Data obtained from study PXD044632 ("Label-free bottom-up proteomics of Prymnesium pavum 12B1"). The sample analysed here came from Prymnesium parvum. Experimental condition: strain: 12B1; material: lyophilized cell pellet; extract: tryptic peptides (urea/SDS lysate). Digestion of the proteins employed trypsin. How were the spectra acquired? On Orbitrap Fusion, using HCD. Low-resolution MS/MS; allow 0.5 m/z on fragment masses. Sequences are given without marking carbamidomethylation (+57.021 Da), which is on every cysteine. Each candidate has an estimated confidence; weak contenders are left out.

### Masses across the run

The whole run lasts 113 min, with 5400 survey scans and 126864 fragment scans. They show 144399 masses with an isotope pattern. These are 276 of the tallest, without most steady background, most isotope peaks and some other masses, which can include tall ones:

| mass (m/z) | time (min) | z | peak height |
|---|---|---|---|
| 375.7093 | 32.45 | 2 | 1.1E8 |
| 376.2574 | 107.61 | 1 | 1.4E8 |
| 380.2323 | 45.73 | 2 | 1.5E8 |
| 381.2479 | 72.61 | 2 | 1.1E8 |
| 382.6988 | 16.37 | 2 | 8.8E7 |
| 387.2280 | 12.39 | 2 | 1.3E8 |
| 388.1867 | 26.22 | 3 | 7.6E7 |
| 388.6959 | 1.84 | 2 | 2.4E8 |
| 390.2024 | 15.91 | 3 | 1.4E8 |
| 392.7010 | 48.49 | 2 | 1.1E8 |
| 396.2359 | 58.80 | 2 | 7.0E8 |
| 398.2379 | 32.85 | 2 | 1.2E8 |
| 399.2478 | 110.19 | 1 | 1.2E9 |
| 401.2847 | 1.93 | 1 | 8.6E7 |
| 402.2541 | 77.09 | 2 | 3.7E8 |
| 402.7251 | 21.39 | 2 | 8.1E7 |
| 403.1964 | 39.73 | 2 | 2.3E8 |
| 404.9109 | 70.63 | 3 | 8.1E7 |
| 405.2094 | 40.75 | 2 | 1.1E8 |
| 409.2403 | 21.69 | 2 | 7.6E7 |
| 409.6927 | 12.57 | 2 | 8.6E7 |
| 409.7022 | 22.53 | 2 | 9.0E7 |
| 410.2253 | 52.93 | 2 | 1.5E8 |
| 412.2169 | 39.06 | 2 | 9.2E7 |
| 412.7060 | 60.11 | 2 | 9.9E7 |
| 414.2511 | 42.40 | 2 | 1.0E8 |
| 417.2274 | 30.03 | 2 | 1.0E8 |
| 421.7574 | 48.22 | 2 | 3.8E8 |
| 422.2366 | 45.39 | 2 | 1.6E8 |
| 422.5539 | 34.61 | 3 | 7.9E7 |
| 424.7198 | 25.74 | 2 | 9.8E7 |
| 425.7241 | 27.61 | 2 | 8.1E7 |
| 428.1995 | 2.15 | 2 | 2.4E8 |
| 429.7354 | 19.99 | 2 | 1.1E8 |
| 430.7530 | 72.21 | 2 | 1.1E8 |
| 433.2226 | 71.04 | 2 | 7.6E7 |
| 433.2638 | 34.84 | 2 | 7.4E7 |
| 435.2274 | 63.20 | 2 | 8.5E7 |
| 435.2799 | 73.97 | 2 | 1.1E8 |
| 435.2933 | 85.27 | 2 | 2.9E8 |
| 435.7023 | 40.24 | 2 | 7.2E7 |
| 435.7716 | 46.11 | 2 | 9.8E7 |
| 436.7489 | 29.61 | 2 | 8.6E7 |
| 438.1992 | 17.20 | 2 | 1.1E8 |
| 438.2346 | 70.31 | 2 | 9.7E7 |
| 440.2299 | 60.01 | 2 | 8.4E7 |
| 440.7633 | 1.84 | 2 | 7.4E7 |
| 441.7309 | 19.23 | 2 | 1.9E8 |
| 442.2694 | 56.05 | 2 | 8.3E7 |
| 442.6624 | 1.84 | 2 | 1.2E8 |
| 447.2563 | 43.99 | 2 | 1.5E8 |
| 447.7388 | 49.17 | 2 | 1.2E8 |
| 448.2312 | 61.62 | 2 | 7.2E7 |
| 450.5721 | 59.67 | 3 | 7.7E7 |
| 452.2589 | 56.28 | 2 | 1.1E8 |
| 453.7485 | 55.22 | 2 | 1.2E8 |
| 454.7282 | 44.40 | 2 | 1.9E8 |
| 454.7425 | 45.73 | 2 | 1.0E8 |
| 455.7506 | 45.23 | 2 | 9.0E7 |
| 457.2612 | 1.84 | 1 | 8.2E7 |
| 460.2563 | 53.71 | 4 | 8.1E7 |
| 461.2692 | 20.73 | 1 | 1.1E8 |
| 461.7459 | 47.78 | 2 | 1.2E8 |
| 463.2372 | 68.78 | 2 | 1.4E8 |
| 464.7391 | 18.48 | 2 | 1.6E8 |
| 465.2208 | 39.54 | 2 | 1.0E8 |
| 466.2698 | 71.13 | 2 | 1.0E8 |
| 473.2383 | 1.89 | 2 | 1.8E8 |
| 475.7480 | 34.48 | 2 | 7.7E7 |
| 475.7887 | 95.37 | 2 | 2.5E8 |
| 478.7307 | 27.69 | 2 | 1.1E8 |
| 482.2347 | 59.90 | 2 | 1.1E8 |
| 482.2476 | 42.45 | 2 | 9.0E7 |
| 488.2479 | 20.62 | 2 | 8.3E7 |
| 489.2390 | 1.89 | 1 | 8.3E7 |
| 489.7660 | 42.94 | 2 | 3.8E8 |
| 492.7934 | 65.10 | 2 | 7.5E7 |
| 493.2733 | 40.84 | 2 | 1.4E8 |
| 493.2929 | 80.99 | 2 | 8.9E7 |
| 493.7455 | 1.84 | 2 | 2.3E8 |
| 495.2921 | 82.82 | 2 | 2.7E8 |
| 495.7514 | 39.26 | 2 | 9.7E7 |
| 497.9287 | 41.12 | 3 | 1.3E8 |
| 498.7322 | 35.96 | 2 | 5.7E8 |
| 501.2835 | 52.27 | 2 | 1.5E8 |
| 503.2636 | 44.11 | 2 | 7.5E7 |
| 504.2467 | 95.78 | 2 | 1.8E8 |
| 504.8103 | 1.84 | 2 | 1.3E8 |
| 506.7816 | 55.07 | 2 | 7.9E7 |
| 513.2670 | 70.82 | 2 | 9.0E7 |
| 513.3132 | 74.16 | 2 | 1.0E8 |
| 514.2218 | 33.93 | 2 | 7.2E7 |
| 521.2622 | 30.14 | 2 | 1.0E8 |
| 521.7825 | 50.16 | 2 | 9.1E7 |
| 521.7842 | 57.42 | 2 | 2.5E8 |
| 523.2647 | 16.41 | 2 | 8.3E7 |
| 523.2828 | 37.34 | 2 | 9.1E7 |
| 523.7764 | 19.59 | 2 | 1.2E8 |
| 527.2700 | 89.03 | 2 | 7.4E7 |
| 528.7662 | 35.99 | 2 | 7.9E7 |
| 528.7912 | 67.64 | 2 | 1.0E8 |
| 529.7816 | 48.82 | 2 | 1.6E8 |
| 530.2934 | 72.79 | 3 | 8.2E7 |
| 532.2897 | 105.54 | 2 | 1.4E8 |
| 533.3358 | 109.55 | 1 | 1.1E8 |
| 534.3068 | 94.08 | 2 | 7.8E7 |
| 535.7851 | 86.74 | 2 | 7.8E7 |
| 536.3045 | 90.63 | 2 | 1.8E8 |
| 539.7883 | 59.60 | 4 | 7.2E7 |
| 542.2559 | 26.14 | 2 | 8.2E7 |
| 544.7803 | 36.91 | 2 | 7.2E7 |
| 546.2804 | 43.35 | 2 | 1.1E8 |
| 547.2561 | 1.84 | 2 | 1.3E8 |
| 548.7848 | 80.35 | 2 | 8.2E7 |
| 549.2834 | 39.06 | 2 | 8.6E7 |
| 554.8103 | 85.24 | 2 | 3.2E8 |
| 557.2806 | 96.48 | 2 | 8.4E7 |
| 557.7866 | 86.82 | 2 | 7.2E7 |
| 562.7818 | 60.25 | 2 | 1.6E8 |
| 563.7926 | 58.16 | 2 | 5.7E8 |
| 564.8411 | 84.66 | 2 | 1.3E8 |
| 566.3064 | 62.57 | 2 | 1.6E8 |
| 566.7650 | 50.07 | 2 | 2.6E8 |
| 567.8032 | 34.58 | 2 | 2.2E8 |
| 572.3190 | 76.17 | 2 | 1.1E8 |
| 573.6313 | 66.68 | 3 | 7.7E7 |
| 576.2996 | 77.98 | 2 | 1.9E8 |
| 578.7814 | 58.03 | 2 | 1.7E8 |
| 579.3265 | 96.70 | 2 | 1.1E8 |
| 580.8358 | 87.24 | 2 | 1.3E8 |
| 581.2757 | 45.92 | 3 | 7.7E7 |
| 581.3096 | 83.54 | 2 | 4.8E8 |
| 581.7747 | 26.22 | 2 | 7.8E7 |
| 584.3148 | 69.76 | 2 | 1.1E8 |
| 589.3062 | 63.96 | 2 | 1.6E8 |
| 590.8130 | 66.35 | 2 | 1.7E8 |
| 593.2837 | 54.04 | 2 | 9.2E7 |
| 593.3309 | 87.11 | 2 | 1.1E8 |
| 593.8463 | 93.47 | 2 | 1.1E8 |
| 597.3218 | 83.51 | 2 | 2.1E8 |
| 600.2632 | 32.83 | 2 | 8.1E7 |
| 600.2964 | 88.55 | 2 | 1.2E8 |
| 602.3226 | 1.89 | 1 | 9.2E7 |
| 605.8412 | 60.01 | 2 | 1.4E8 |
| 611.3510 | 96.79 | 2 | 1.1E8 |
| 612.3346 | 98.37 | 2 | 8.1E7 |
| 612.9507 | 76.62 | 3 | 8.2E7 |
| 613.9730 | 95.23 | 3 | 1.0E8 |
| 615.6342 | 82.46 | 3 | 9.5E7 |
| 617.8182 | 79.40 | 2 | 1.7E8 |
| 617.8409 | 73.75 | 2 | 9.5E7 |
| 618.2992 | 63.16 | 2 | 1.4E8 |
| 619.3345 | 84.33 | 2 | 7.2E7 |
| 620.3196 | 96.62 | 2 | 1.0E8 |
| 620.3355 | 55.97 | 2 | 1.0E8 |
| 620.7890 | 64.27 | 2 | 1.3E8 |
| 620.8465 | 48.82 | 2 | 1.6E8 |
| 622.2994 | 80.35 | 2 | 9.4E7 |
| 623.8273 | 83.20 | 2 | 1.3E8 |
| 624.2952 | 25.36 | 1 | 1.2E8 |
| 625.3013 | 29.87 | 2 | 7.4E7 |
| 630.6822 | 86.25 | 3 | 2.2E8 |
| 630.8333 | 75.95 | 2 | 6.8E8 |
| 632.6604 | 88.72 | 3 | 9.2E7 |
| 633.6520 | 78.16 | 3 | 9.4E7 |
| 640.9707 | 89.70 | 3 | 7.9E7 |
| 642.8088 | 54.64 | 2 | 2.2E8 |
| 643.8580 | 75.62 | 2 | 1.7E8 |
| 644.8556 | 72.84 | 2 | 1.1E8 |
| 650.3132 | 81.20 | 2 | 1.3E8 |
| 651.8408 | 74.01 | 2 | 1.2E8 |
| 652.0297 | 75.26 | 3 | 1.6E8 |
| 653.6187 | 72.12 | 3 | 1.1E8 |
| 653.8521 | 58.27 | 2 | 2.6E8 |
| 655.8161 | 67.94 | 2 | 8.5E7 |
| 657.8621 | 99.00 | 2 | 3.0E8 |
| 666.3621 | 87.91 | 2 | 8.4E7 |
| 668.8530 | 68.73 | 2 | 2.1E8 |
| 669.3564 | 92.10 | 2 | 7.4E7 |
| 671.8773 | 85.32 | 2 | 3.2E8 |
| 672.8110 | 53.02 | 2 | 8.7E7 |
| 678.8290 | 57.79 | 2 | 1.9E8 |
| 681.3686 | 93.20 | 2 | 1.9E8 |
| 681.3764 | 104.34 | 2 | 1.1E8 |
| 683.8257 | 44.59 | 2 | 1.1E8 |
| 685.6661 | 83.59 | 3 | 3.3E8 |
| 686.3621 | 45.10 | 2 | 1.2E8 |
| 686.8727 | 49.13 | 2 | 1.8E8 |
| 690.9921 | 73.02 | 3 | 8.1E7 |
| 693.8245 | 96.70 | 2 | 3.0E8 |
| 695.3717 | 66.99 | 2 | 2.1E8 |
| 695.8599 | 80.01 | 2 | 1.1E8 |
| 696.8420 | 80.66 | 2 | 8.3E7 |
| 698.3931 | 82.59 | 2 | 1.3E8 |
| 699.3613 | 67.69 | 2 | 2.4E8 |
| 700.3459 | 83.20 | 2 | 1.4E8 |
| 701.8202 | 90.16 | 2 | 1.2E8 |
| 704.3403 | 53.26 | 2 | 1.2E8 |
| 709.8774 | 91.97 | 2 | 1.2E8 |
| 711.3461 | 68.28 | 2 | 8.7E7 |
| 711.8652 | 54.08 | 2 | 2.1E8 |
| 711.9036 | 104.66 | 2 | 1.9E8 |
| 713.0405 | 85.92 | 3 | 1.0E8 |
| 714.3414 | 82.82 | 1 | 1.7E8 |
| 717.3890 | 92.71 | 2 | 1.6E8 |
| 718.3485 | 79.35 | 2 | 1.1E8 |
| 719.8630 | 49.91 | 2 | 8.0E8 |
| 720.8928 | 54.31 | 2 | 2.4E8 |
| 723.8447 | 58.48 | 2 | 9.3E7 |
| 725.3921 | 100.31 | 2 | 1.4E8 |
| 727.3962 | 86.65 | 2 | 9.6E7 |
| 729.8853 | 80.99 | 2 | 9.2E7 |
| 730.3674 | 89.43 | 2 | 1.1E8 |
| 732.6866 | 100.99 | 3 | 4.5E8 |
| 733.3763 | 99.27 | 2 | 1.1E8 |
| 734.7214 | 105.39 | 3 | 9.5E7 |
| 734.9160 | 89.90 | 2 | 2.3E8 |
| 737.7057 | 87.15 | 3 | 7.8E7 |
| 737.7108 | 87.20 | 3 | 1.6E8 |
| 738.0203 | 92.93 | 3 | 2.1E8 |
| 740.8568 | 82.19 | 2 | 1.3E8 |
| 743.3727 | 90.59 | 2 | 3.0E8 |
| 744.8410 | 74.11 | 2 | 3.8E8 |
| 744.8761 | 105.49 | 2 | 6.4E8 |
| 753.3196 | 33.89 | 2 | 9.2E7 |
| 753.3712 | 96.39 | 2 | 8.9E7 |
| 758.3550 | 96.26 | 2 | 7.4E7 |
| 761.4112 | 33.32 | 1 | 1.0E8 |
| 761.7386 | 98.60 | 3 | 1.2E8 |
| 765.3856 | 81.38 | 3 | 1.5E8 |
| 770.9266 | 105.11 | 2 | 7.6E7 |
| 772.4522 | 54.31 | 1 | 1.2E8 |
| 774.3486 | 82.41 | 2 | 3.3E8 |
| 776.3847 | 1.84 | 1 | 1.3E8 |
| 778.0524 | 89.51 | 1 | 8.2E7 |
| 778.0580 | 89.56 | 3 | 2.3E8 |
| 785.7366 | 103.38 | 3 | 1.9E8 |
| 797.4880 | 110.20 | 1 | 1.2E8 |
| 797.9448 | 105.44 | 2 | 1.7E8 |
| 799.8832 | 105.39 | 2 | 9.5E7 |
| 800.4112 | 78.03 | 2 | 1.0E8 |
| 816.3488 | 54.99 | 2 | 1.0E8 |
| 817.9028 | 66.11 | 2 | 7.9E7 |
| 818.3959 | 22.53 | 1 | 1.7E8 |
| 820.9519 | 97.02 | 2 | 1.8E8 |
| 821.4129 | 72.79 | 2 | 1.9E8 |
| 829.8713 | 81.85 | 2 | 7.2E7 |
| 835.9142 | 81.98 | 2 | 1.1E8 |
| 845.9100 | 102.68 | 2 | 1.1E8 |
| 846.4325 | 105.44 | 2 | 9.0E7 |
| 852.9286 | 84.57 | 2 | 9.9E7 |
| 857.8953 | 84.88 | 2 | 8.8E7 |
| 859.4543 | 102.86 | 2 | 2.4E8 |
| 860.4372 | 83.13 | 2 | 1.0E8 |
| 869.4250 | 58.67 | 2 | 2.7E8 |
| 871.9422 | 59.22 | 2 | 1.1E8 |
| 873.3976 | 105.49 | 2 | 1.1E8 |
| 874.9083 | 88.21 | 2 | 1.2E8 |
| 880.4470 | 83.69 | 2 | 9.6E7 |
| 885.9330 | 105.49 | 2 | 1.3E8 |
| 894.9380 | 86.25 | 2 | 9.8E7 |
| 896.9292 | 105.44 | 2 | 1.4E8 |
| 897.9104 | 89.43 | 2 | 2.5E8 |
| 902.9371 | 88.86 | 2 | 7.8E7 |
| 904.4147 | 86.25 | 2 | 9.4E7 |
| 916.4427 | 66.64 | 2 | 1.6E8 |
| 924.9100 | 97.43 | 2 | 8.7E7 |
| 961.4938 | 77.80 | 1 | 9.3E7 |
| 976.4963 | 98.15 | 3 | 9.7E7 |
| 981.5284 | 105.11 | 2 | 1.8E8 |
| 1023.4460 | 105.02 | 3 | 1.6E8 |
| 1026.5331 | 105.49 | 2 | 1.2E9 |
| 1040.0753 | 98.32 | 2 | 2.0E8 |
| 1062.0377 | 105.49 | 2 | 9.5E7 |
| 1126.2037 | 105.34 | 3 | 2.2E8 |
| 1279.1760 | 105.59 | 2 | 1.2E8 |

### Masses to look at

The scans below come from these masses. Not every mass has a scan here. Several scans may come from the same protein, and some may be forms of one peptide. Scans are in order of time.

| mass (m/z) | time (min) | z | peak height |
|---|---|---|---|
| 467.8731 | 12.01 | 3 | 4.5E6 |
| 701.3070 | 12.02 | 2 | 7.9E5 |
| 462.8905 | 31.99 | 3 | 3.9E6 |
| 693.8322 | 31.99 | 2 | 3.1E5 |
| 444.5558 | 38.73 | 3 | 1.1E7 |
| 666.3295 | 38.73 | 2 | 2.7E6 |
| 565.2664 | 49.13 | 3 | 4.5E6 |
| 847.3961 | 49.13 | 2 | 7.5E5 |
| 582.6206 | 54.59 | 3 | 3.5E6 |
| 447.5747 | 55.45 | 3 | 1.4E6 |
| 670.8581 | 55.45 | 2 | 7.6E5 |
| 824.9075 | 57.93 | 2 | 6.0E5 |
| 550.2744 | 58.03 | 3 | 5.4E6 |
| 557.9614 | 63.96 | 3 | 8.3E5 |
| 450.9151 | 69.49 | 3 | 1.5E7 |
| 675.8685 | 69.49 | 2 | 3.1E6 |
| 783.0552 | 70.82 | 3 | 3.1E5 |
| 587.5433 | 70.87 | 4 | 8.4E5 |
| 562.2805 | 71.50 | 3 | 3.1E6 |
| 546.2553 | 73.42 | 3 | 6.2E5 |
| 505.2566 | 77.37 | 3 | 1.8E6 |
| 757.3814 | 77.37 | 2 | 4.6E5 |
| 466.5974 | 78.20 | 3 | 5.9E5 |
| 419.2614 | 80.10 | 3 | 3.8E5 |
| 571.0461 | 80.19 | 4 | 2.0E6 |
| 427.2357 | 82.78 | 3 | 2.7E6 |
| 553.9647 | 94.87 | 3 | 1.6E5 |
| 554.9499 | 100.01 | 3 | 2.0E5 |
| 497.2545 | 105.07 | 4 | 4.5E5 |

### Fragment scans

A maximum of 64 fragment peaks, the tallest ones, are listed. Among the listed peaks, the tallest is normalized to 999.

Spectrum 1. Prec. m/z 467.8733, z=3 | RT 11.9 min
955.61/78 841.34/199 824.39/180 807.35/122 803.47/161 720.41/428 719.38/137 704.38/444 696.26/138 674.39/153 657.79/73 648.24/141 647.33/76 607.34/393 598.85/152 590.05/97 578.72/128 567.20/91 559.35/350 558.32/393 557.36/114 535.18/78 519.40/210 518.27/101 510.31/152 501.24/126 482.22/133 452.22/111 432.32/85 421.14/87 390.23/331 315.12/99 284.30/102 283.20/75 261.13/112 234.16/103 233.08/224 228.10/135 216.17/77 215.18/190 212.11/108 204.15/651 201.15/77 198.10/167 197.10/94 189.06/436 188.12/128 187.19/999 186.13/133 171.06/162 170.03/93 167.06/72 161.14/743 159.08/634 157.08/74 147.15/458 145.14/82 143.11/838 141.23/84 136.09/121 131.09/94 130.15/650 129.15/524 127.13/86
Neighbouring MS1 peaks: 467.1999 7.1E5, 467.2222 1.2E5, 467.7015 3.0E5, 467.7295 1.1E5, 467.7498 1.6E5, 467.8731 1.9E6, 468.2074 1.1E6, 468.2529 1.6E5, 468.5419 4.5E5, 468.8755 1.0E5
Shortlist:
  STGSNNHGEQWGK (confident, 99%)
Protein: 6,7-dimethyl-8-ribityllumazine synthase (AB1Y20_005111, A0AB34J4E5)
Ion assignments: 161.14: a2+, 204.15: y2+, 159.08: immonium W, 129.15: y1-H2O+, 147.15: y1+, 704.38: y6+, 189.06: b2+, 607.34: y11++, 390.23: y3+, 841.34: y7+, 824.39: y7-NH3+, 171.06: b2-H2O+, 228.10: b3-H2O+, 186.13: y2-H2O+, 578.72: y10++, 501.24: y4-NH3+, 518.27: y4+, 315.12: b4-H2O+, 421.14: y7++, 955.61: y8+, 535.18: y9++, 647.33: y5+, 657.79: y12++, 167.06: b4++

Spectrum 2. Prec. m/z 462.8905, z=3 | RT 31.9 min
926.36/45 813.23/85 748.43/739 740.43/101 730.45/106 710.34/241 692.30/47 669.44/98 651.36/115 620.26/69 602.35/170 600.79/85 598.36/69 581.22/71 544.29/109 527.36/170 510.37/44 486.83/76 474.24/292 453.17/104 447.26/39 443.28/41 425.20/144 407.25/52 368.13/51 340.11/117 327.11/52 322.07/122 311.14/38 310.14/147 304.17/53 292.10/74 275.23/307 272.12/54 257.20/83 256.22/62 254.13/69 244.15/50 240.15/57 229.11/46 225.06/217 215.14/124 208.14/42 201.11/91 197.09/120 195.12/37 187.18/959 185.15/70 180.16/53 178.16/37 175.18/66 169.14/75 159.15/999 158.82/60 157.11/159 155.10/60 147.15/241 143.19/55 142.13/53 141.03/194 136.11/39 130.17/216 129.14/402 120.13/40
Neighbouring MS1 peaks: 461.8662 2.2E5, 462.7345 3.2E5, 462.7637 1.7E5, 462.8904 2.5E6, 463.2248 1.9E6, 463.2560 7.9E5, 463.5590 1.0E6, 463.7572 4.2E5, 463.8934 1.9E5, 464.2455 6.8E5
Shortlist:
  DALDSHPGFGDKK (confident, 99%)
Protein: Delta-aminolevulinic acid dehydratase (AB1Y20_021214, A0AB34JJ04)
Ion assignments: 159.15: a2+, 187.18: b2+, 748.43: y7+, 129.14: y1-H2O+, 275.23: y2+, 474.24: a5+, 147.15: y1+, 651.36: y6+, 544.29: y10++, 730.45: y7-H2O+, 600.79: y11++, 257.20: y2-H2O+, 486.83: y9++, 169.14: b2-H2O+, 272.12: a3+, 443.28: y8++, 120.13: immonium F, 447.26: y4+

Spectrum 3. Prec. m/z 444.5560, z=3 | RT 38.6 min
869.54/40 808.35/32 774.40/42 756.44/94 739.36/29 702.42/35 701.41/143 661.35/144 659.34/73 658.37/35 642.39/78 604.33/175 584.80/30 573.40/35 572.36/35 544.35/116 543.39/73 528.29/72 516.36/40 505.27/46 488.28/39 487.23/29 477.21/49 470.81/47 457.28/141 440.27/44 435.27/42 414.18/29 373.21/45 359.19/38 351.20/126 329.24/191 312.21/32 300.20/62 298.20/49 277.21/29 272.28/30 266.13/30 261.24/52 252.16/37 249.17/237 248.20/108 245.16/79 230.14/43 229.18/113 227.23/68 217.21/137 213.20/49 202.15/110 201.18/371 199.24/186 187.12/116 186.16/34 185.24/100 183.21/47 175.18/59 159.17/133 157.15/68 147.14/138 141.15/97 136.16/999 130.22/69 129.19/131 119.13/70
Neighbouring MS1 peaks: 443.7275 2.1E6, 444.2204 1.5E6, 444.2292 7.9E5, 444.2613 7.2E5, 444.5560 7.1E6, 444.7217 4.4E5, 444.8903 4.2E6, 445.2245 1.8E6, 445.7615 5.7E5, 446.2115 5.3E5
Shortlist:
  YLDALNHQETK (confident, 99%)
Protein: hydroxymethylbilane synthase (AB1Y20_003797, A0AB34J8B4)
Ion assignments: 136.16: immonium Y, 249.17: a2+, 147.14: y1+, 129.19: y1-H2O+, 248.20: y2+, 756.44: y6+, 642.39: y5+, 528.29: y9++, 470.81: y8++, 505.27: y4+, 869.54: y7+, 488.28: y4-NH3+, 277.21: b2+

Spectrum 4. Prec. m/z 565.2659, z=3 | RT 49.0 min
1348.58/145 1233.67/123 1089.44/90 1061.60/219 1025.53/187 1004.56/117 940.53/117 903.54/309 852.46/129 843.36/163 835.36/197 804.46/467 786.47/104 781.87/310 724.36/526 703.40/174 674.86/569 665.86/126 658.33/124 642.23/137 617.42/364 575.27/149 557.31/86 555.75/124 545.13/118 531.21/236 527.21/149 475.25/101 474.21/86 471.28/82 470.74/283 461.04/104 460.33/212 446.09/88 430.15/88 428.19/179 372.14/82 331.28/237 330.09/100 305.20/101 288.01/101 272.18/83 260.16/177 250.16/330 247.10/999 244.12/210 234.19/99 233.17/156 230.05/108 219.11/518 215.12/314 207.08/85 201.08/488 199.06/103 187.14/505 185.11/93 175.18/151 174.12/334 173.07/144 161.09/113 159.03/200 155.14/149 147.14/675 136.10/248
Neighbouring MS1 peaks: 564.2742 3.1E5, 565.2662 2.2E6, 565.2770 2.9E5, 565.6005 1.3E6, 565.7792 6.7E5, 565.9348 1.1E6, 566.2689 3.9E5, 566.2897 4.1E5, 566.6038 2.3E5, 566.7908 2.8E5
Shortlist:
  MDVDGDGTVTKDEAIK (confident, 99%)
Protein: EF-hand domain-containing protein (AB1Y20_017600, A0AB34JNV8)
Ion assignments: 247.10: b2+, 147.14: y1+, 674.86: y13++, 724.36: y14++, 219.11: a2+, 804.46: y7+, 617.42: y12++, 781.87: y15++, 903.54: y8+, 331.28: y3+, 531.21: y10++, 1061.60: y10+, 460.33: y4+, 260.16: y2+, 703.40: y6+, 575.27: y5+, 1348.58: y13+, 665.86: y13-H2O++, 1233.67: y12+, 1004.56: y9+, 786.47: y7-H2O+, 461.04: b4+, 557.31: y5-H2O+

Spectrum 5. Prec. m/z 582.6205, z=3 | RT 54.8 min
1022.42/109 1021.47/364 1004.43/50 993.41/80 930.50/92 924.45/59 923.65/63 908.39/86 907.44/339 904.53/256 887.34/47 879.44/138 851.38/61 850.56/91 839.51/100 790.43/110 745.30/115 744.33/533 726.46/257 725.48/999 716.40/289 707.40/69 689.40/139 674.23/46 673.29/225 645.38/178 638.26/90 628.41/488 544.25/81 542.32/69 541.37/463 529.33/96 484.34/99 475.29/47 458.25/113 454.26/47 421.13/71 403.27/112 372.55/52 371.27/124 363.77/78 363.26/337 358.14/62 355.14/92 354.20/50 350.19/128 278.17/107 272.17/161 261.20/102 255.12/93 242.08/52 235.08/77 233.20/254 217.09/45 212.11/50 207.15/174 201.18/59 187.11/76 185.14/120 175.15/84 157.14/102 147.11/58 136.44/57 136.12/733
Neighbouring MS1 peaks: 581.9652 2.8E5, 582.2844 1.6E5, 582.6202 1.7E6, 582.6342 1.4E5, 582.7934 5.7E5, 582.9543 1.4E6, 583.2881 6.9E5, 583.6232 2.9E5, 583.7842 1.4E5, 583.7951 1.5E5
Shortlist:
  SNRGEEAYNPSGIVPR (confident, 99%)
Protein: Delta-aminolevulinic acid dehydratase (AB1Y20_021214, A0AB34JJ04)
Ion assignments: 725.48: y7+, 136.12: immonium Y, 744.33: b7+, 628.41: y6+, 541.37: y5+, 1021.47: b9+, 907.44: b8+, 363.26: y7++, 716.40: a7+, 726.46: y7+ M+1, 673.29: b6+, 272.17: y2+, 371.27: y3+, 185.14: b2-NH3+, 745.30: b7+ M+1, 1022.42: b9+ M+1, 157.14: y1-H2O+, 839.51: y8+, 484.34: y4+, 255.12: y2-NH3+, 908.39: b8+ M+1, 175.15: y1+, 544.25: b5+, 542.32: y5+ M+1, 707.40: y7-H2O+, 358.14: b3+, 354.20: y3-NH3+, 1004.43: b9-NH3+, 454.26: b8++, 674.23: b6+ M+1

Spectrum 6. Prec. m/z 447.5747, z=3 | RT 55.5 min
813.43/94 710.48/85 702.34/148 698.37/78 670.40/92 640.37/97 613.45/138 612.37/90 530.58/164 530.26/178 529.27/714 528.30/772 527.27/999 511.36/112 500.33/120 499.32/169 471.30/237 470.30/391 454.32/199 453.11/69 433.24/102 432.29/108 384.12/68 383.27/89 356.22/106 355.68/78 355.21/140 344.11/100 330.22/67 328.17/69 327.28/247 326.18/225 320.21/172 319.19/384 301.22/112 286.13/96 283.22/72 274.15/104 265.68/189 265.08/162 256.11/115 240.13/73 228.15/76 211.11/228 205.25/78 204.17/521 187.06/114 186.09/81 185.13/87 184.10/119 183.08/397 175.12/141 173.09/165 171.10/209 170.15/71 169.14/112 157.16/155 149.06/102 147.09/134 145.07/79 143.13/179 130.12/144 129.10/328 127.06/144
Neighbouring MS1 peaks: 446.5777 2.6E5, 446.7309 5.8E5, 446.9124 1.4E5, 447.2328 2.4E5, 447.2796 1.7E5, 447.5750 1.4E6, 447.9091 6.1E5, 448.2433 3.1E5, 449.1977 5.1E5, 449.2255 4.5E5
Shortlist:
  RVVDGLGDPIDGK (confident, 99%)
Protein: ATP synthase subunit alpha (AB1Y20_004605, A0AB34IZR1)
Ion assignments: 527.27: b5+, 204.17: y2+, 470.30: b4+, 319.19: y3+, 129.10: a1+ or y1-H2O+, 327.28: a3+, 499.32: a5+, 355.21: b3+, 147.09: y1+, 256.11: b2+, 511.36: y5-H2O+, 301.22: y3-H2O+, 432.29: y4+, 640.37: b6+, 228.15: a2+

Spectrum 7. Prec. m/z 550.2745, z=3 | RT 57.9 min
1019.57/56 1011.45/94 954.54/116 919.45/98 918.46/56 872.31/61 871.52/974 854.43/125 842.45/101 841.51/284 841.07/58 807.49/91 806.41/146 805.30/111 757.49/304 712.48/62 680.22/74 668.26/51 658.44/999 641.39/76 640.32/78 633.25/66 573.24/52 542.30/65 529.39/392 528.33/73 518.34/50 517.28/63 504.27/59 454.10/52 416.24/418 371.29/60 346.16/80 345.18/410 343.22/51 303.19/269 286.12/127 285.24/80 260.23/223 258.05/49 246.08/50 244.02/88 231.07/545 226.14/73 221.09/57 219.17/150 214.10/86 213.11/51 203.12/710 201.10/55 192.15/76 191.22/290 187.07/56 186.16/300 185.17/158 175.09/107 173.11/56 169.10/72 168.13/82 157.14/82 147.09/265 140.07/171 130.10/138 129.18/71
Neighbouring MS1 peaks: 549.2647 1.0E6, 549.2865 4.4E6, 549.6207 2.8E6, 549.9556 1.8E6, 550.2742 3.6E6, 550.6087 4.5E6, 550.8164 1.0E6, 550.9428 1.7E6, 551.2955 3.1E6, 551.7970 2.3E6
Shortlist:
  FAEGVQVLGDDGDKAK (fairly confident, 90%)
Protein: EF-hand domain-containing protein (AB1Y20_017600, A0AB34JNV8)
Ion assignments: 203.12: b4++, 231.07: y4++, 191.22: a2+, 147.09: y1+, 219.17: b2+, 130.10: y1-NH3+, 805.30: y8+, 129.18: y1-H2O+, 633.25: y6+, 504.27: b5+, 918.46: y9+, 573.24: y11++

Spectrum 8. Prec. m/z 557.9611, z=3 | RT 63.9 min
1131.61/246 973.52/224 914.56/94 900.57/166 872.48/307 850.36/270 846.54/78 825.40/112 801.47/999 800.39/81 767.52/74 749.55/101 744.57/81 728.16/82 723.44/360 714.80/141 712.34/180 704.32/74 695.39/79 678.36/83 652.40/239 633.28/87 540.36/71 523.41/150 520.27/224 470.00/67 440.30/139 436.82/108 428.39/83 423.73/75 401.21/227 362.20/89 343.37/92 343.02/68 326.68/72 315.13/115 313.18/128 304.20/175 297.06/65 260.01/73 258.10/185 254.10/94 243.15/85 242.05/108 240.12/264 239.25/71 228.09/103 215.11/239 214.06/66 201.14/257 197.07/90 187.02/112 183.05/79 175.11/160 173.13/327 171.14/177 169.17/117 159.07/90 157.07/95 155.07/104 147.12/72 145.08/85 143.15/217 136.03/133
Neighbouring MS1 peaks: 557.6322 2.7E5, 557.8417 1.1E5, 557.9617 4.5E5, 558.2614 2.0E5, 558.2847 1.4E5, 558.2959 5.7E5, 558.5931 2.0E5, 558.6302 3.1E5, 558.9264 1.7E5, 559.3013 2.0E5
Shortlist:
  ISGLGLSATAPAYHSAR (confident, 99%)
Protein: PPM-type phosphatase domain-containing protein (AB1Y20_009775, A0AB34K4W7)
Ion assignments: 801.47: y7+, 173.13: a2+, 872.48: y8+, 240.12: b3-H2O+, 201.14: b2+, 1131.61: y11+, 401.21: y7++ or b9++, 520.27: b12++ or y16+++, 973.52: y9+, 258.10: b3+, 175.11: y1+, 136.03: immonium Y, 749.55: b16++, 633.28: y5+, 800.39: b9+, 183.05: b2-H2O+, 704.32: y6+

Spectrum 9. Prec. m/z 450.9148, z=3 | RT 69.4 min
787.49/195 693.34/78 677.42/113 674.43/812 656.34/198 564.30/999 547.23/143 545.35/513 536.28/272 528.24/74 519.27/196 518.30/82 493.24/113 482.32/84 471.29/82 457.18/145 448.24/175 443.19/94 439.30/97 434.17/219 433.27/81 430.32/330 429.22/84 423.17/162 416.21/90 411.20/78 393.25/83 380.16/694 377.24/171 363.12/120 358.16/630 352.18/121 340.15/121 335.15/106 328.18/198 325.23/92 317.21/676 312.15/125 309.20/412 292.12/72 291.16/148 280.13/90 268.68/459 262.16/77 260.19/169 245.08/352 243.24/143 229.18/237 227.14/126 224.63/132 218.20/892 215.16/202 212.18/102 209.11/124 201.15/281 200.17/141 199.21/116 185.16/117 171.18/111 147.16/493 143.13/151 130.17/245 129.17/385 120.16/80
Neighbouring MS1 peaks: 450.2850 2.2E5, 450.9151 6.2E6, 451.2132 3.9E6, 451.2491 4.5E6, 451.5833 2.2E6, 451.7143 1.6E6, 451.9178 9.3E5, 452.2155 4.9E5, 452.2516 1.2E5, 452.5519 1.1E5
Shortlist:
  GNHAAILEDIVAK (confident, 99%)
Protein: ATP synthase subunit alpha (AB1Y20_004605, A0AB34IZR1)
Ion assignments: 564.30: b6+, 218.20: y2+, 674.43: y6+, 380.16: b4+, 317.21: y3+, 545.35: y5+, 147.16: y1+, 309.20: b3+, 129.17: y1-H2O+, 430.32: y4+, 201.15: y2-NH3+, 434.17: b5-NH3+, 787.49: y7+, 291.16: b3-H2O+, 200.17: y2-H2O+, 352.18: a4+, 677.42: b7+, 528.24: y5-NH3+

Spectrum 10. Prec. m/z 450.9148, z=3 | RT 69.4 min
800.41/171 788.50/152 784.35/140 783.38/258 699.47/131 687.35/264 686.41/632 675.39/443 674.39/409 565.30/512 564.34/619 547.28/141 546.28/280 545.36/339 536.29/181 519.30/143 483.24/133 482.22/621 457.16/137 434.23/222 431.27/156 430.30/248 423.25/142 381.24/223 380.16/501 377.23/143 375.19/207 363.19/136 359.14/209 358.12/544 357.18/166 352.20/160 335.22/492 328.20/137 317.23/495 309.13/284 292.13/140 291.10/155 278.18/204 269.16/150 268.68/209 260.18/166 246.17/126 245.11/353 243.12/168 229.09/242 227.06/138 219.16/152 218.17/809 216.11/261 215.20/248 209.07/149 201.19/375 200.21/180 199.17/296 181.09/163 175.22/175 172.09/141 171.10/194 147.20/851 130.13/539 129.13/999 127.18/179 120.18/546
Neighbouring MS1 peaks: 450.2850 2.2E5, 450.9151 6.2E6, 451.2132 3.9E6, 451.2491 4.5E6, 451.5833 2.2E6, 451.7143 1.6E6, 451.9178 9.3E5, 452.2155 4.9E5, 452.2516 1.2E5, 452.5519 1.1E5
Same precursor as scan 9 and at about the same time. Recurring here: that scan's b4+, b6+, y1+, y2+, y3+, y4+, y5+ and y6+.
Shortlist:
  GNHAAILEDIVAK (confident, 99%)
Protein: ATP synthase subunit alpha (AB1Y20_004605, A0AB34IZR1)
Ion assignments: 129.13: y1-H2O+, 147.20: y1+, 218.17: y2+, 564.34: b6+, 380.16: b4+, 317.23: y3+, 674.39: y6+, 545.36: y5+, 309.13: b3+, 430.30: y4+, 434.23: b5-NH3+, 352.20: a4+, 291.10: b3-H2O+, 423.25: a5+, 363.19: b4-NH3+

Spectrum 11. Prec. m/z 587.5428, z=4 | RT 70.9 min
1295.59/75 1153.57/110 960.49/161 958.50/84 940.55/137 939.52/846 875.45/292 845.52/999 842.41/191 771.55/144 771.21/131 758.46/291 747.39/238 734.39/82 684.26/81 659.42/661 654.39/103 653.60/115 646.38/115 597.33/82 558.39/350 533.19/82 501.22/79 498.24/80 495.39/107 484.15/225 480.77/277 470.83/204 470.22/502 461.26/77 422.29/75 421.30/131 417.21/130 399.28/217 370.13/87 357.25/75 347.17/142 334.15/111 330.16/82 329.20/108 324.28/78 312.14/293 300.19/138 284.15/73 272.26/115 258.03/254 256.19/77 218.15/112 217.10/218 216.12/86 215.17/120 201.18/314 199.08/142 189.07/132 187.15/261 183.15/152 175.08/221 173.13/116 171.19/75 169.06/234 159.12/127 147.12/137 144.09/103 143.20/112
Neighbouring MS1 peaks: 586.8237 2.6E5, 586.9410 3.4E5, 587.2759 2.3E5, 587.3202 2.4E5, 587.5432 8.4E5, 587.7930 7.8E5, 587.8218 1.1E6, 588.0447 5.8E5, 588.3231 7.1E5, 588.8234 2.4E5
Shortlist:
  AADVLEHSLSSQGLPASSIHGDR (confident, 99%)
Protein: RNA helicase (AB1Y20_016696, A0AB34IAX0)
Ion assignments: 939.52: y9+ or y18++, 470.22: b5+, 258.03: b3+, 484.15: y4+, 175.08: y1+, 842.41: y8+, 347.17: y3+, 771.21: y7+, 143.20: b2+, 329.20: a4+ or y3-H2O+, 597.33: y5+, 684.26: y6+, 461.26: y9-H2O++, 1295.59: b13+, 357.25: b4+

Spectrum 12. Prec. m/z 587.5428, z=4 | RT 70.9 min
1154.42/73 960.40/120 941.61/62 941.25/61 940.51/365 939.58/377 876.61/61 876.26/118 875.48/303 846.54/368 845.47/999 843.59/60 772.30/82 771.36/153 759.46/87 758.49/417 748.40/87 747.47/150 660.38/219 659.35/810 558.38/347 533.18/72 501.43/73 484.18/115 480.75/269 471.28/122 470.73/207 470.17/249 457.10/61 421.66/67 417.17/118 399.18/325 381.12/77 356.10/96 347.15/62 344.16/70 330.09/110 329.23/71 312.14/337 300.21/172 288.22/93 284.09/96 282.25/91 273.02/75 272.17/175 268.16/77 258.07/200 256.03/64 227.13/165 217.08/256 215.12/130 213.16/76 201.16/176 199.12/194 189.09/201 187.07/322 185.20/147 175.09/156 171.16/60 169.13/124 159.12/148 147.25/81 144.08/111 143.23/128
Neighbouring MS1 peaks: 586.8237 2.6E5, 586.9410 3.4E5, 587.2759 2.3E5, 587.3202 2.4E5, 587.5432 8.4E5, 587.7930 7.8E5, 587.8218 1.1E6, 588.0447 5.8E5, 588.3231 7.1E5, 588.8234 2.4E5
Same precursor as scan 11 and at about the same time. The peaks in common include that scan's b2+, b3+, b5+, y1+, y3+, y4+ and y7+.
Shortlist:
  AADVLEHSLSSQGLPASSIHGDR (fairly confident, 90%)
Protein: RNA helicase (AB1Y20_016696, A0AB34IAX0)
Ion assignments: 939.58: y9+ or y18++, 470.17: b5+, 258.07: b3+, 272.17: y2-H2O+, 175.09: y1+, 771.36: y7+, 143.23: b2+, 484.18: y4+, 330.09: y3-NH3+, 772.30: y7+ M+1, 421.66: y8++, 347.15: y3+

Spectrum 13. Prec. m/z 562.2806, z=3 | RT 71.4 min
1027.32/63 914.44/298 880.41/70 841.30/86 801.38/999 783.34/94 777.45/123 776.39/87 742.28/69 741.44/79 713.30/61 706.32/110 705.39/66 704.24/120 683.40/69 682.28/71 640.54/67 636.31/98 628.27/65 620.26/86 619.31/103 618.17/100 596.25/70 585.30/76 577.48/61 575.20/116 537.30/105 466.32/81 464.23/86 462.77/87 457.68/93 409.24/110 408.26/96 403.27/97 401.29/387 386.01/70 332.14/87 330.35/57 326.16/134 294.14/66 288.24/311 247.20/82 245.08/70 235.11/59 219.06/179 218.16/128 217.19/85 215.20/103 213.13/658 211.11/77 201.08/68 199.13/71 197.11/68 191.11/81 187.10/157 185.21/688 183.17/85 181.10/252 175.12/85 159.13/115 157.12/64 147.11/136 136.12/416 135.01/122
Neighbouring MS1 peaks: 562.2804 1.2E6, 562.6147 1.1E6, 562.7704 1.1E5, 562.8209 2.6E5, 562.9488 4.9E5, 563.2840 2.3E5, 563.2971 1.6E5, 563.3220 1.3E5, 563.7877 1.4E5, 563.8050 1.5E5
Shortlist: no reliable match

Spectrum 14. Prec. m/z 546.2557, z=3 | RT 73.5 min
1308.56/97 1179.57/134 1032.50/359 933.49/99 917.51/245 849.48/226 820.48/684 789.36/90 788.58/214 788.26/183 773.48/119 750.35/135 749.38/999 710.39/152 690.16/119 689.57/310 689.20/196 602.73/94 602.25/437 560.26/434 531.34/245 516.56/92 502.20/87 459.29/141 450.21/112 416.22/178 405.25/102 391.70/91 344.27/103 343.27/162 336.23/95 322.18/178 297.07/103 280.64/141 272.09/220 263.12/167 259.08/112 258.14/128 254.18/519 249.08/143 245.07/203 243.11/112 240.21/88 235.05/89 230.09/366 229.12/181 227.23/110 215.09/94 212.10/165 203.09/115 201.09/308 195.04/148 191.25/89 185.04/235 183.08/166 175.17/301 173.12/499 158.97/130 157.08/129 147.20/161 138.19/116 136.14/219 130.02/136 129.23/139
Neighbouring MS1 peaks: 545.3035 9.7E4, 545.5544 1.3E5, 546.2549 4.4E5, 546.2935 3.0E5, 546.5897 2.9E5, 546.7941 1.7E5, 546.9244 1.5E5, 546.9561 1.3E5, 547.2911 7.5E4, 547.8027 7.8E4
Shortlist:
  VTQEFDEVETHFR (confident, 99%)
Protein: CHAT domain-containing protein (AB1Y20_005599, A0AB34J4N6)
Ion assignments: 173.12: a2+, 560.26: y4+, 230.09: y3++ or b4++, 1032.50: y8+, 689.57: y5+, 201.09: b2+, 175.17: y1+, 917.51: y7+, 849.48: b7+, 788.58: y6+, 322.18: y2+, 416.22: b7-H2O++, 183.08: b2-H2O+, 280.64: y4++, 459.29: y3+ or y7++, 1179.57: y9+, 157.08: y1-H2O+, 1308.56: y10+

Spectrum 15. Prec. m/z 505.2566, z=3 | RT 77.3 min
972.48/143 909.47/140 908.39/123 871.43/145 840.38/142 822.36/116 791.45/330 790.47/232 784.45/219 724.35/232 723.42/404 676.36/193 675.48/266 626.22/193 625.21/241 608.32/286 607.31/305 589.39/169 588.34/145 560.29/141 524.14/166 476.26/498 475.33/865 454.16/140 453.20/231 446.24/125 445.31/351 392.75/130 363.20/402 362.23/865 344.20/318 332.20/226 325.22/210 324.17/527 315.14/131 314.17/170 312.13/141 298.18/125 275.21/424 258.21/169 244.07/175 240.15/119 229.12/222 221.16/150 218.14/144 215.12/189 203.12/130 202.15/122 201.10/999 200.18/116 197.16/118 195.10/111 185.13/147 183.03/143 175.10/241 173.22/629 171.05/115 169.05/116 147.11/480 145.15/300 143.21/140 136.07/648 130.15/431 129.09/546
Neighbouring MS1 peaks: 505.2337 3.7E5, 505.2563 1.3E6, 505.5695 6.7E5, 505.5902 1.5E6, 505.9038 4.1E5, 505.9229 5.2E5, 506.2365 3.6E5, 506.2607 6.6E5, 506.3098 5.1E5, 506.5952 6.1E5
Shortlist:
  WHEATVDSLISGAK (confident, 99%)
Protein: 6,7-dimethyl-8-ribityllumazine synthase (AB1Y20_005111, A0AB34J4E5)
Ion assignments: 201.10: y2-NH3+, 362.23: y4+, 475.33: y5+, 129.09: y1-H2O+, 324.17: b2+, 147.11: y1+, 275.21: y3+, 445.31: y9++, 607.31: b5-H2O+, 675.48: y7+ or b13-H2O++, 625.21: b5+, 790.47: y8+, 453.20: b3+, 258.21: y3-NH3+, 588.34: y6+, 218.14: y2+, 908.39: b8-H2O+, 200.18: y2-H2O+

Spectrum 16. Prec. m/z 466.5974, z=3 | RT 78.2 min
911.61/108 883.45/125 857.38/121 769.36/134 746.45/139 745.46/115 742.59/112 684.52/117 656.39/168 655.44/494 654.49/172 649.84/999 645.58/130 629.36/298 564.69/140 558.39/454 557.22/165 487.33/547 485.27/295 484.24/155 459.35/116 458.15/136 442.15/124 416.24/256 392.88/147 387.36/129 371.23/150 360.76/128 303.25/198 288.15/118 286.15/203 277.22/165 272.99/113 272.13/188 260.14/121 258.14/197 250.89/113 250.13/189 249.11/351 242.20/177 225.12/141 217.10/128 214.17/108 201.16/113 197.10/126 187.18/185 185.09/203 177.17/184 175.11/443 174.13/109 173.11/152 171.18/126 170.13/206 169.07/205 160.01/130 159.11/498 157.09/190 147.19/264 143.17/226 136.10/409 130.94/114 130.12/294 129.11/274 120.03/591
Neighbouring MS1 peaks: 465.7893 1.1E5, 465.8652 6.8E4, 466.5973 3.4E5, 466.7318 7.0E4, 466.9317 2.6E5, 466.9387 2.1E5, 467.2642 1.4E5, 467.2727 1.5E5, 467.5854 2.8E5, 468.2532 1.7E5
Shortlist:
  VGIDRDLAAALQR (confident, 99%)
Protein: FAD/NAD(P)-binding domain-containing protein (AB1Y20_016055, A0AB34K2N0)
Ion assignments: 649.84: y12++, 487.33: y4+, 558.39: y5+, 175.11: y1+, 629.36: y6+, 129.11: a2+, 416.24: y3+, 286.15: y2-NH3+, 303.25: y2+, 157.09: b2+, 242.20: a3+, 769.36: b7+, 857.38: y8+

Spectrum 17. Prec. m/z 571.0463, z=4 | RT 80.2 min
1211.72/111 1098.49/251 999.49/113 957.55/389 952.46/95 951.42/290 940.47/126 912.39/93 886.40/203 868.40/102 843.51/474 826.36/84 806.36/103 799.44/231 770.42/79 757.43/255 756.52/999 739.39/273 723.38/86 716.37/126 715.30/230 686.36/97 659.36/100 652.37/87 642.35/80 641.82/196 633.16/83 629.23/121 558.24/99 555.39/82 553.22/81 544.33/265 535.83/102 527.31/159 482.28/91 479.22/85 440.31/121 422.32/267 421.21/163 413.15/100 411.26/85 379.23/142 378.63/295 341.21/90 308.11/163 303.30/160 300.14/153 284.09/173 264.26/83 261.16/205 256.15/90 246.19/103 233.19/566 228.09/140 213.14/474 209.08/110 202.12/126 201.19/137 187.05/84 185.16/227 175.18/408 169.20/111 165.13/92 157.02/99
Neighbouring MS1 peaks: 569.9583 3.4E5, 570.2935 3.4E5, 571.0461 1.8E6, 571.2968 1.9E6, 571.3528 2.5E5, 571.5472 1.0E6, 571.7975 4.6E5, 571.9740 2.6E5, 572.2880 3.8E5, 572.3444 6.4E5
Shortlist:
  IFCIHAGLSPDLNSPDQIKR (confident, 99%)
Protein: Serine/threonine-protein phosphatase (AB1Y20_009708, A0AB34K6N6)
Ion assignments: 756.52: y6+, 233.19: a2+, 843.51: y7+, 175.18: y1+, 957.55: y8+, 422.32: y7++ or y11-H2O+++, 544.33: y4+, 757.43: y6+ M+1, 799.44: b7+, 261.16: b2+, 641.82: y11++, 421.21: b3+, 303.30: y2+, 999.49: b9+, 1211.72: b11+, 535.83: y9++, 659.36: y5+, 770.42: y14++

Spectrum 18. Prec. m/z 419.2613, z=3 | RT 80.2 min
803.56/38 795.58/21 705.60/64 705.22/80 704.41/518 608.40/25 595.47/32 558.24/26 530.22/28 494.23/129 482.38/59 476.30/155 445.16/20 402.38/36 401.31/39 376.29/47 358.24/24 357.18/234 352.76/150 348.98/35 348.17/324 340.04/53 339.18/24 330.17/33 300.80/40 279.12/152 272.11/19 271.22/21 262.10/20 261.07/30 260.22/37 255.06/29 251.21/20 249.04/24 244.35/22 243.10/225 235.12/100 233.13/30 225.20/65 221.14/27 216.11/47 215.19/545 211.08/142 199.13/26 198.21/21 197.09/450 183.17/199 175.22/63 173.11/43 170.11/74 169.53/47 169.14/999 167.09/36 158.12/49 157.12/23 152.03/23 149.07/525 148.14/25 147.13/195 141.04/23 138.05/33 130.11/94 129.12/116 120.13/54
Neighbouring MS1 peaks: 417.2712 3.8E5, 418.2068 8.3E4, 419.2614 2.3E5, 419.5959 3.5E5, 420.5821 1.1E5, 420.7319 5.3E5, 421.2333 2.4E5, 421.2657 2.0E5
Shortlist:
  ELLPVPIHPIK (confident, 99%)
Protein: FAD dependent oxidoreductase domain-containing protein (AB1Y20_021284, A0AB34JLK5)
Ion assignments: 215.19: a2+, 704.41: y6+, 357.18: y3+, 243.10: b2+, 147.13: y1+, 476.30: y4-H2O+, 352.76: y6++, 494.23: y4+, 129.12: y1-H2O+, 705.22: y6+ M+1, 803.56: y7+, 260.22: y2+, 358.24: y3+ M+1

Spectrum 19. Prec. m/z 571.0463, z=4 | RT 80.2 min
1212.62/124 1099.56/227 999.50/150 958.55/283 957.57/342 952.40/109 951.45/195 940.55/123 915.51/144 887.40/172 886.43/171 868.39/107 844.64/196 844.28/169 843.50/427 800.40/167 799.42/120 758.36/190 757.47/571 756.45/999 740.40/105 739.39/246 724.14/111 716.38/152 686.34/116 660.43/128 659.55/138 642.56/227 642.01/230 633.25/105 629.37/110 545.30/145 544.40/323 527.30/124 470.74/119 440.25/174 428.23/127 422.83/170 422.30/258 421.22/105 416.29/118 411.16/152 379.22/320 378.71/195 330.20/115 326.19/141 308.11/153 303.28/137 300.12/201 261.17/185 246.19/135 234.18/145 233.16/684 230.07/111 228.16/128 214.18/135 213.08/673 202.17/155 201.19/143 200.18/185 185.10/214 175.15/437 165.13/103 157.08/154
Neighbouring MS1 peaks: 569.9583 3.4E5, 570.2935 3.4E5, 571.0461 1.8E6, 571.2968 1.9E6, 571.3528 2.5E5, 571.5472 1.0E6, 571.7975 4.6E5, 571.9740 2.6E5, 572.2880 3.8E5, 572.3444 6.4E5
Same precursor as scan 17 and at about the same time. Recurring here: scan 17's y1+, y2+, y4+, y5+, y6+, y7+, y8+ and y11++.
Shortlist:
  IFCIHAGLSPDLNSPDQIKR (confident, 98%)
Protein: Serine/threonine-protein phosphatase (AB1Y20_009708, A0AB34K6N6)
Ion assignments: 756.45: y6+, 233.16: a2+, 757.47: y6+ M+1, 175.15: y1+, 843.50: y7+, 957.57: y8+, 544.40: y4+, 379.22: y6++, 422.30: y7++ or y11-H2O+++, 642.01: y11++, 261.17: b2+, 999.50: b9+, 545.30: y4+ M+1, 659.55: y5+, 303.28: y2+, 940.55: y8-NH3+, 799.42: b7+, 416.29: y3+, 330.20: y5++, 421.22: b3+

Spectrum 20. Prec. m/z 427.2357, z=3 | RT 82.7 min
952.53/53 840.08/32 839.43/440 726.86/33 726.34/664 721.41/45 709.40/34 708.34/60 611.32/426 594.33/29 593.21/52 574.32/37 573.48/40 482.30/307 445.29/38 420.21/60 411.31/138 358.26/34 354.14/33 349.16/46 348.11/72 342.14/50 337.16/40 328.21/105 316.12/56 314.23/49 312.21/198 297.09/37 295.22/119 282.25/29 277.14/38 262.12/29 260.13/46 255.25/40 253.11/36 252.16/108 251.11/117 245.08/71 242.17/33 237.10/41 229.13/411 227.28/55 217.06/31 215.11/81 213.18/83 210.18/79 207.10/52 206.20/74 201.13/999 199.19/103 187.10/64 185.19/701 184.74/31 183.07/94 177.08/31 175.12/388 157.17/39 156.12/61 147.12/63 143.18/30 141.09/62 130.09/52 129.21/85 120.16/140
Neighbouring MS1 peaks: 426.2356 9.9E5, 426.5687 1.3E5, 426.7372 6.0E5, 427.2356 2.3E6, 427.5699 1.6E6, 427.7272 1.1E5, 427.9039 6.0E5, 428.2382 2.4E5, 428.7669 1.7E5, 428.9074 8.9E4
Shortlist:
  LVDLLDEAVHR (confident, 99%)
Protein: arginine--tRNA ligase (AB1Y20_016477, A0AB34IFZ3)
Ion assignments: 185.19: a2+, 726.34: y6+, 839.43: y7+, 611.32: y5+, 175.12: y1+, 482.30: y4+, 312.21: y2+, 411.31: y3+, 295.22: y2-NH3+, 328.21: b3+, 213.18: b2+, 420.21: y7++, 708.34: y6-H2O+, 952.53: y8+, 709.40: y6-H2O+ M+1

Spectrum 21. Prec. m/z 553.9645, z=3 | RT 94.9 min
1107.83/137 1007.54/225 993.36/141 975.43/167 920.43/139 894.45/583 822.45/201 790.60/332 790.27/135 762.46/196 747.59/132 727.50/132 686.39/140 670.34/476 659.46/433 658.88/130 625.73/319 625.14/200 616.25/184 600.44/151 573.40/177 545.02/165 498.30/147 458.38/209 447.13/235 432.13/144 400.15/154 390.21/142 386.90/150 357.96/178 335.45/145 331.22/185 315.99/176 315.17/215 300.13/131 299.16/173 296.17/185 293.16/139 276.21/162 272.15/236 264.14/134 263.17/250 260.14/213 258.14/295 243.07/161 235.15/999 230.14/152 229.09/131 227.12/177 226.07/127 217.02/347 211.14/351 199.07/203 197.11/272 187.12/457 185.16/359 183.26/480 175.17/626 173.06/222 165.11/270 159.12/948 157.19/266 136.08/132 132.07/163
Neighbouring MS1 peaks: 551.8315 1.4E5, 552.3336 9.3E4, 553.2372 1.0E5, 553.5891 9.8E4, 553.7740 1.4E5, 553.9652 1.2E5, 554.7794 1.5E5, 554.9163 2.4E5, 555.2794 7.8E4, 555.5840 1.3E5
Shortlist:
  RPLYEMVTPDGLLR (fairly confident, 85%)
  something else (doubtful, 15%)
Protein: 5'-nucleotidase (AB1Y20_017435, A0AB34JMN9)
Ion assignments: 175.17: y1+, 670.34: y6+, 659.46: b5+, 790.60: b6+, 157.19: y1-H2O+, 458.38: y4+, 762.46: a6+, 573.40: y5+, 136.08: immonium Y

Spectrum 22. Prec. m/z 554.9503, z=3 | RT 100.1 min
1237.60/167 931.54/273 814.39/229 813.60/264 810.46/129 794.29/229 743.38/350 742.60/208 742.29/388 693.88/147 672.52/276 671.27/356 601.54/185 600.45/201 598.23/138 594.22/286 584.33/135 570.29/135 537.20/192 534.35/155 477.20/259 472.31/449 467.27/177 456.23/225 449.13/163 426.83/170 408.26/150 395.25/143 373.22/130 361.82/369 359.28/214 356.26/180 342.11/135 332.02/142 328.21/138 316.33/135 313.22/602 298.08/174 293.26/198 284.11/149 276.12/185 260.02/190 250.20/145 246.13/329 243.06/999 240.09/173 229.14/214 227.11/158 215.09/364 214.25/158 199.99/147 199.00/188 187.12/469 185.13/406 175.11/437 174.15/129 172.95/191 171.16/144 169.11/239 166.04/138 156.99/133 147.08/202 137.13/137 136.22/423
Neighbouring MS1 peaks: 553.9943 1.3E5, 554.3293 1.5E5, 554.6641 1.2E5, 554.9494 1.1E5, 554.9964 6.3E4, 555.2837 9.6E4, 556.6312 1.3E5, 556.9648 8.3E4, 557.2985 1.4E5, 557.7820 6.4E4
Shortlist:
  YEDSVQQAAAQLLAR (confident, 99%)
Protein: Uncharacterized protein (AB1Y20_000886, A0AB34KBP3)
Ion assignments: 472.31: y4+, 175.11: y1+, 136.22: immonium Y, 742.29: y7+, 361.82: b6++, 671.27: y6+, 246.13: y2+, 594.22: b5+, 813.60: y8+, 477.20: b4-H2O+, 229.14: y2-NH3+, 359.28: y3+, 600.45: y5+, 293.26: b2+, 408.26: b3+, 342.11: y3-NH3+, 156.99: y1-H2O+

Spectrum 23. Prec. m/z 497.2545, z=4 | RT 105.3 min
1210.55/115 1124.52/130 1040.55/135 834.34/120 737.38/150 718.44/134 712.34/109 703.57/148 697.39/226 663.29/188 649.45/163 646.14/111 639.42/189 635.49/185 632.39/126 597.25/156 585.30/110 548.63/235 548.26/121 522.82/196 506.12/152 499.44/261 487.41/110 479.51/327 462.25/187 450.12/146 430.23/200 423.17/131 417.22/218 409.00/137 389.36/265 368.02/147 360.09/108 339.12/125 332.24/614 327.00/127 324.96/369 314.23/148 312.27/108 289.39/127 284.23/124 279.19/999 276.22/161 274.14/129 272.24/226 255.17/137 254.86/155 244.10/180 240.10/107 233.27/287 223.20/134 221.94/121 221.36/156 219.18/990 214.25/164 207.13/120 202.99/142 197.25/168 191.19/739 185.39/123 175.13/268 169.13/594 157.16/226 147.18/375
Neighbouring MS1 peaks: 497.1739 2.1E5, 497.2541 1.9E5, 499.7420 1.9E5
Shortlist: no confident match

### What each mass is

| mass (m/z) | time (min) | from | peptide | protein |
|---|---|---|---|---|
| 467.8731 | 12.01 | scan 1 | STGSNNHGEQWGK | 6,7-dimethyl-8-ribityllumazine synthase (A0AB34J4E5) |
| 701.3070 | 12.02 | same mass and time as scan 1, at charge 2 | STGSNNHGEQWGK | 6,7-dimethyl-8-ribityllumazine synthase (A0AB34J4E5) |
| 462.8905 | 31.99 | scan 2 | DALDSHPGFGDKK | Delta-aminolevulinic acid dehydratase (A0AB34JJ04) |
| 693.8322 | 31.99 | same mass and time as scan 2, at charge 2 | DALDSHPGFGDKK | Delta-aminolevulinic acid dehydratase (A0AB34JJ04) |
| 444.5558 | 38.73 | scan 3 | YLDALNHQETK | hydroxymethylbilane synthase (A0AB34J8B4) |
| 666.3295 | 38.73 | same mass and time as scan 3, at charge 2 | YLDALNHQETK | hydroxymethylbilane synthase (A0AB34J8B4) |
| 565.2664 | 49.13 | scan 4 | MDVDGDGTVTKDEAIK | EF-hand domain-containing protein (A0AB34JNV8) |
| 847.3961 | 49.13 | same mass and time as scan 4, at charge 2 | MDVDGDGTVTKDEAIK | EF-hand domain-containing protein (A0AB34JNV8) |
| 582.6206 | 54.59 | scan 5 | SNRGEEAYNPSGIVPR | Delta-aminolevulinic acid dehydratase (A0AB34JJ04) |
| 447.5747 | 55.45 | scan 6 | RVVDGLGDPIDGK | ATP synthase subunit alpha (A0AB34IZR1) |
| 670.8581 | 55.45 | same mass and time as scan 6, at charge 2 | RVVDGLGDPIDGK | ATP synthase subunit alpha (A0AB34IZR1) |
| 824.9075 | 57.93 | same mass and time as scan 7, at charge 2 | FAEGVQVLGDDGDKAK | EF-hand domain-containing protein (A0AB34JNV8) |
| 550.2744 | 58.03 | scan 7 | FAEGVQVLGDDGDKAK | EF-hand domain-containing protein (A0AB34JNV8) |
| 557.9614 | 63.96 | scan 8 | ISGLGLSATAPAYHSAR | PPM-type phosphatase domain-containing protein (A0AB34K4W7) |
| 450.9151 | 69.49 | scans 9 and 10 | GNHAAILEDIVAK | ATP synthase subunit alpha (A0AB34IZR1) |
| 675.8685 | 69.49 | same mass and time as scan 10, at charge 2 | GNHAAILEDIVAK | ATP synthase subunit alpha (A0AB34IZR1) |
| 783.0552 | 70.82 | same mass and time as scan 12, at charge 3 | AADVLEHSLSSQGLPASSIHGDR | RNA helicase (A0AB34IAX0) |
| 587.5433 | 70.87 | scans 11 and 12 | AADVLEHSLSSQGLPASSIHGDR | RNA helicase (A0AB34IAX0) |
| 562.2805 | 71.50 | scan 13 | no label | - |
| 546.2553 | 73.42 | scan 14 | VTQEFDEVETHFR | CHAT domain-containing protein (A0AB34J4N6) |
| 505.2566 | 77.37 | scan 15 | WHEATVDSLISGAK | 6,7-dimethyl-8-ribityllumazine synthase (A0AB34J4E5) |
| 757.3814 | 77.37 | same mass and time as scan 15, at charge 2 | WHEATVDSLISGAK | 6,7-dimethyl-8-ribityllumazine synthase (A0AB34J4E5) |
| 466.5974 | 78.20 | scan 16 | VGIDRDLAAALQR | FAD/NAD(P)-binding domain-containing protein (A0AB34K2N0) |
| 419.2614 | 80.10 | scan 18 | ELLPVPIHPIK | FAD dependent oxidoreductase domain-containing protein (A0AB34JLK5) |
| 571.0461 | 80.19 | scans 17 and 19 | IFCIHAGLSPDLNSPDQIKR | Serine/threonine-protein phosphatase (A0AB34K6N6) |
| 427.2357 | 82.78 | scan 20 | LVDLLDEAVHR | arginine--tRNA ligase (A0AB34IFZ3) |
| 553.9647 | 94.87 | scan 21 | RPLYEMVTPDGLLR | 5'-nucleotidase (A0AB34JMN9) |
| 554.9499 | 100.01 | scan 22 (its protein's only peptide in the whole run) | YEDSVQQAAAQLLAR | Uncharacterized protein (A0AB34KBP3) (rests on one peptide) |
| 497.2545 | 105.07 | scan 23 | no label | - |

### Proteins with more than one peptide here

- Scans 1 and 15: 2 peptides of 6,7-dimethyl-8-ribityllumazine synthase (AB1Y20_005111, A0AB34J4E5). These scans cover residues 54-67 and 161-173 of its 218 residues.
- Scans 2 and 5: 2 peptides of Delta-aminolevulinic acid dehydratase (AB1Y20_021214, A0AB34JJ04). These scans cover residues 149-164 and 269-281 of its 392 residues.
- Scans 4 and 7: 2 peptides of EF-hand domain-containing protein (AB1Y20_017600, A0AB34JNV8). These scans cover residues 106-121 and 154-169 of its 239 residues.
- Scans 6, 9 and 10: 2 peptides of ATP synthase subunit alpha (AB1Y20_004605, A0AB34IZR1). These scans cover residues 176-188 and 544-556 of its 580 residues.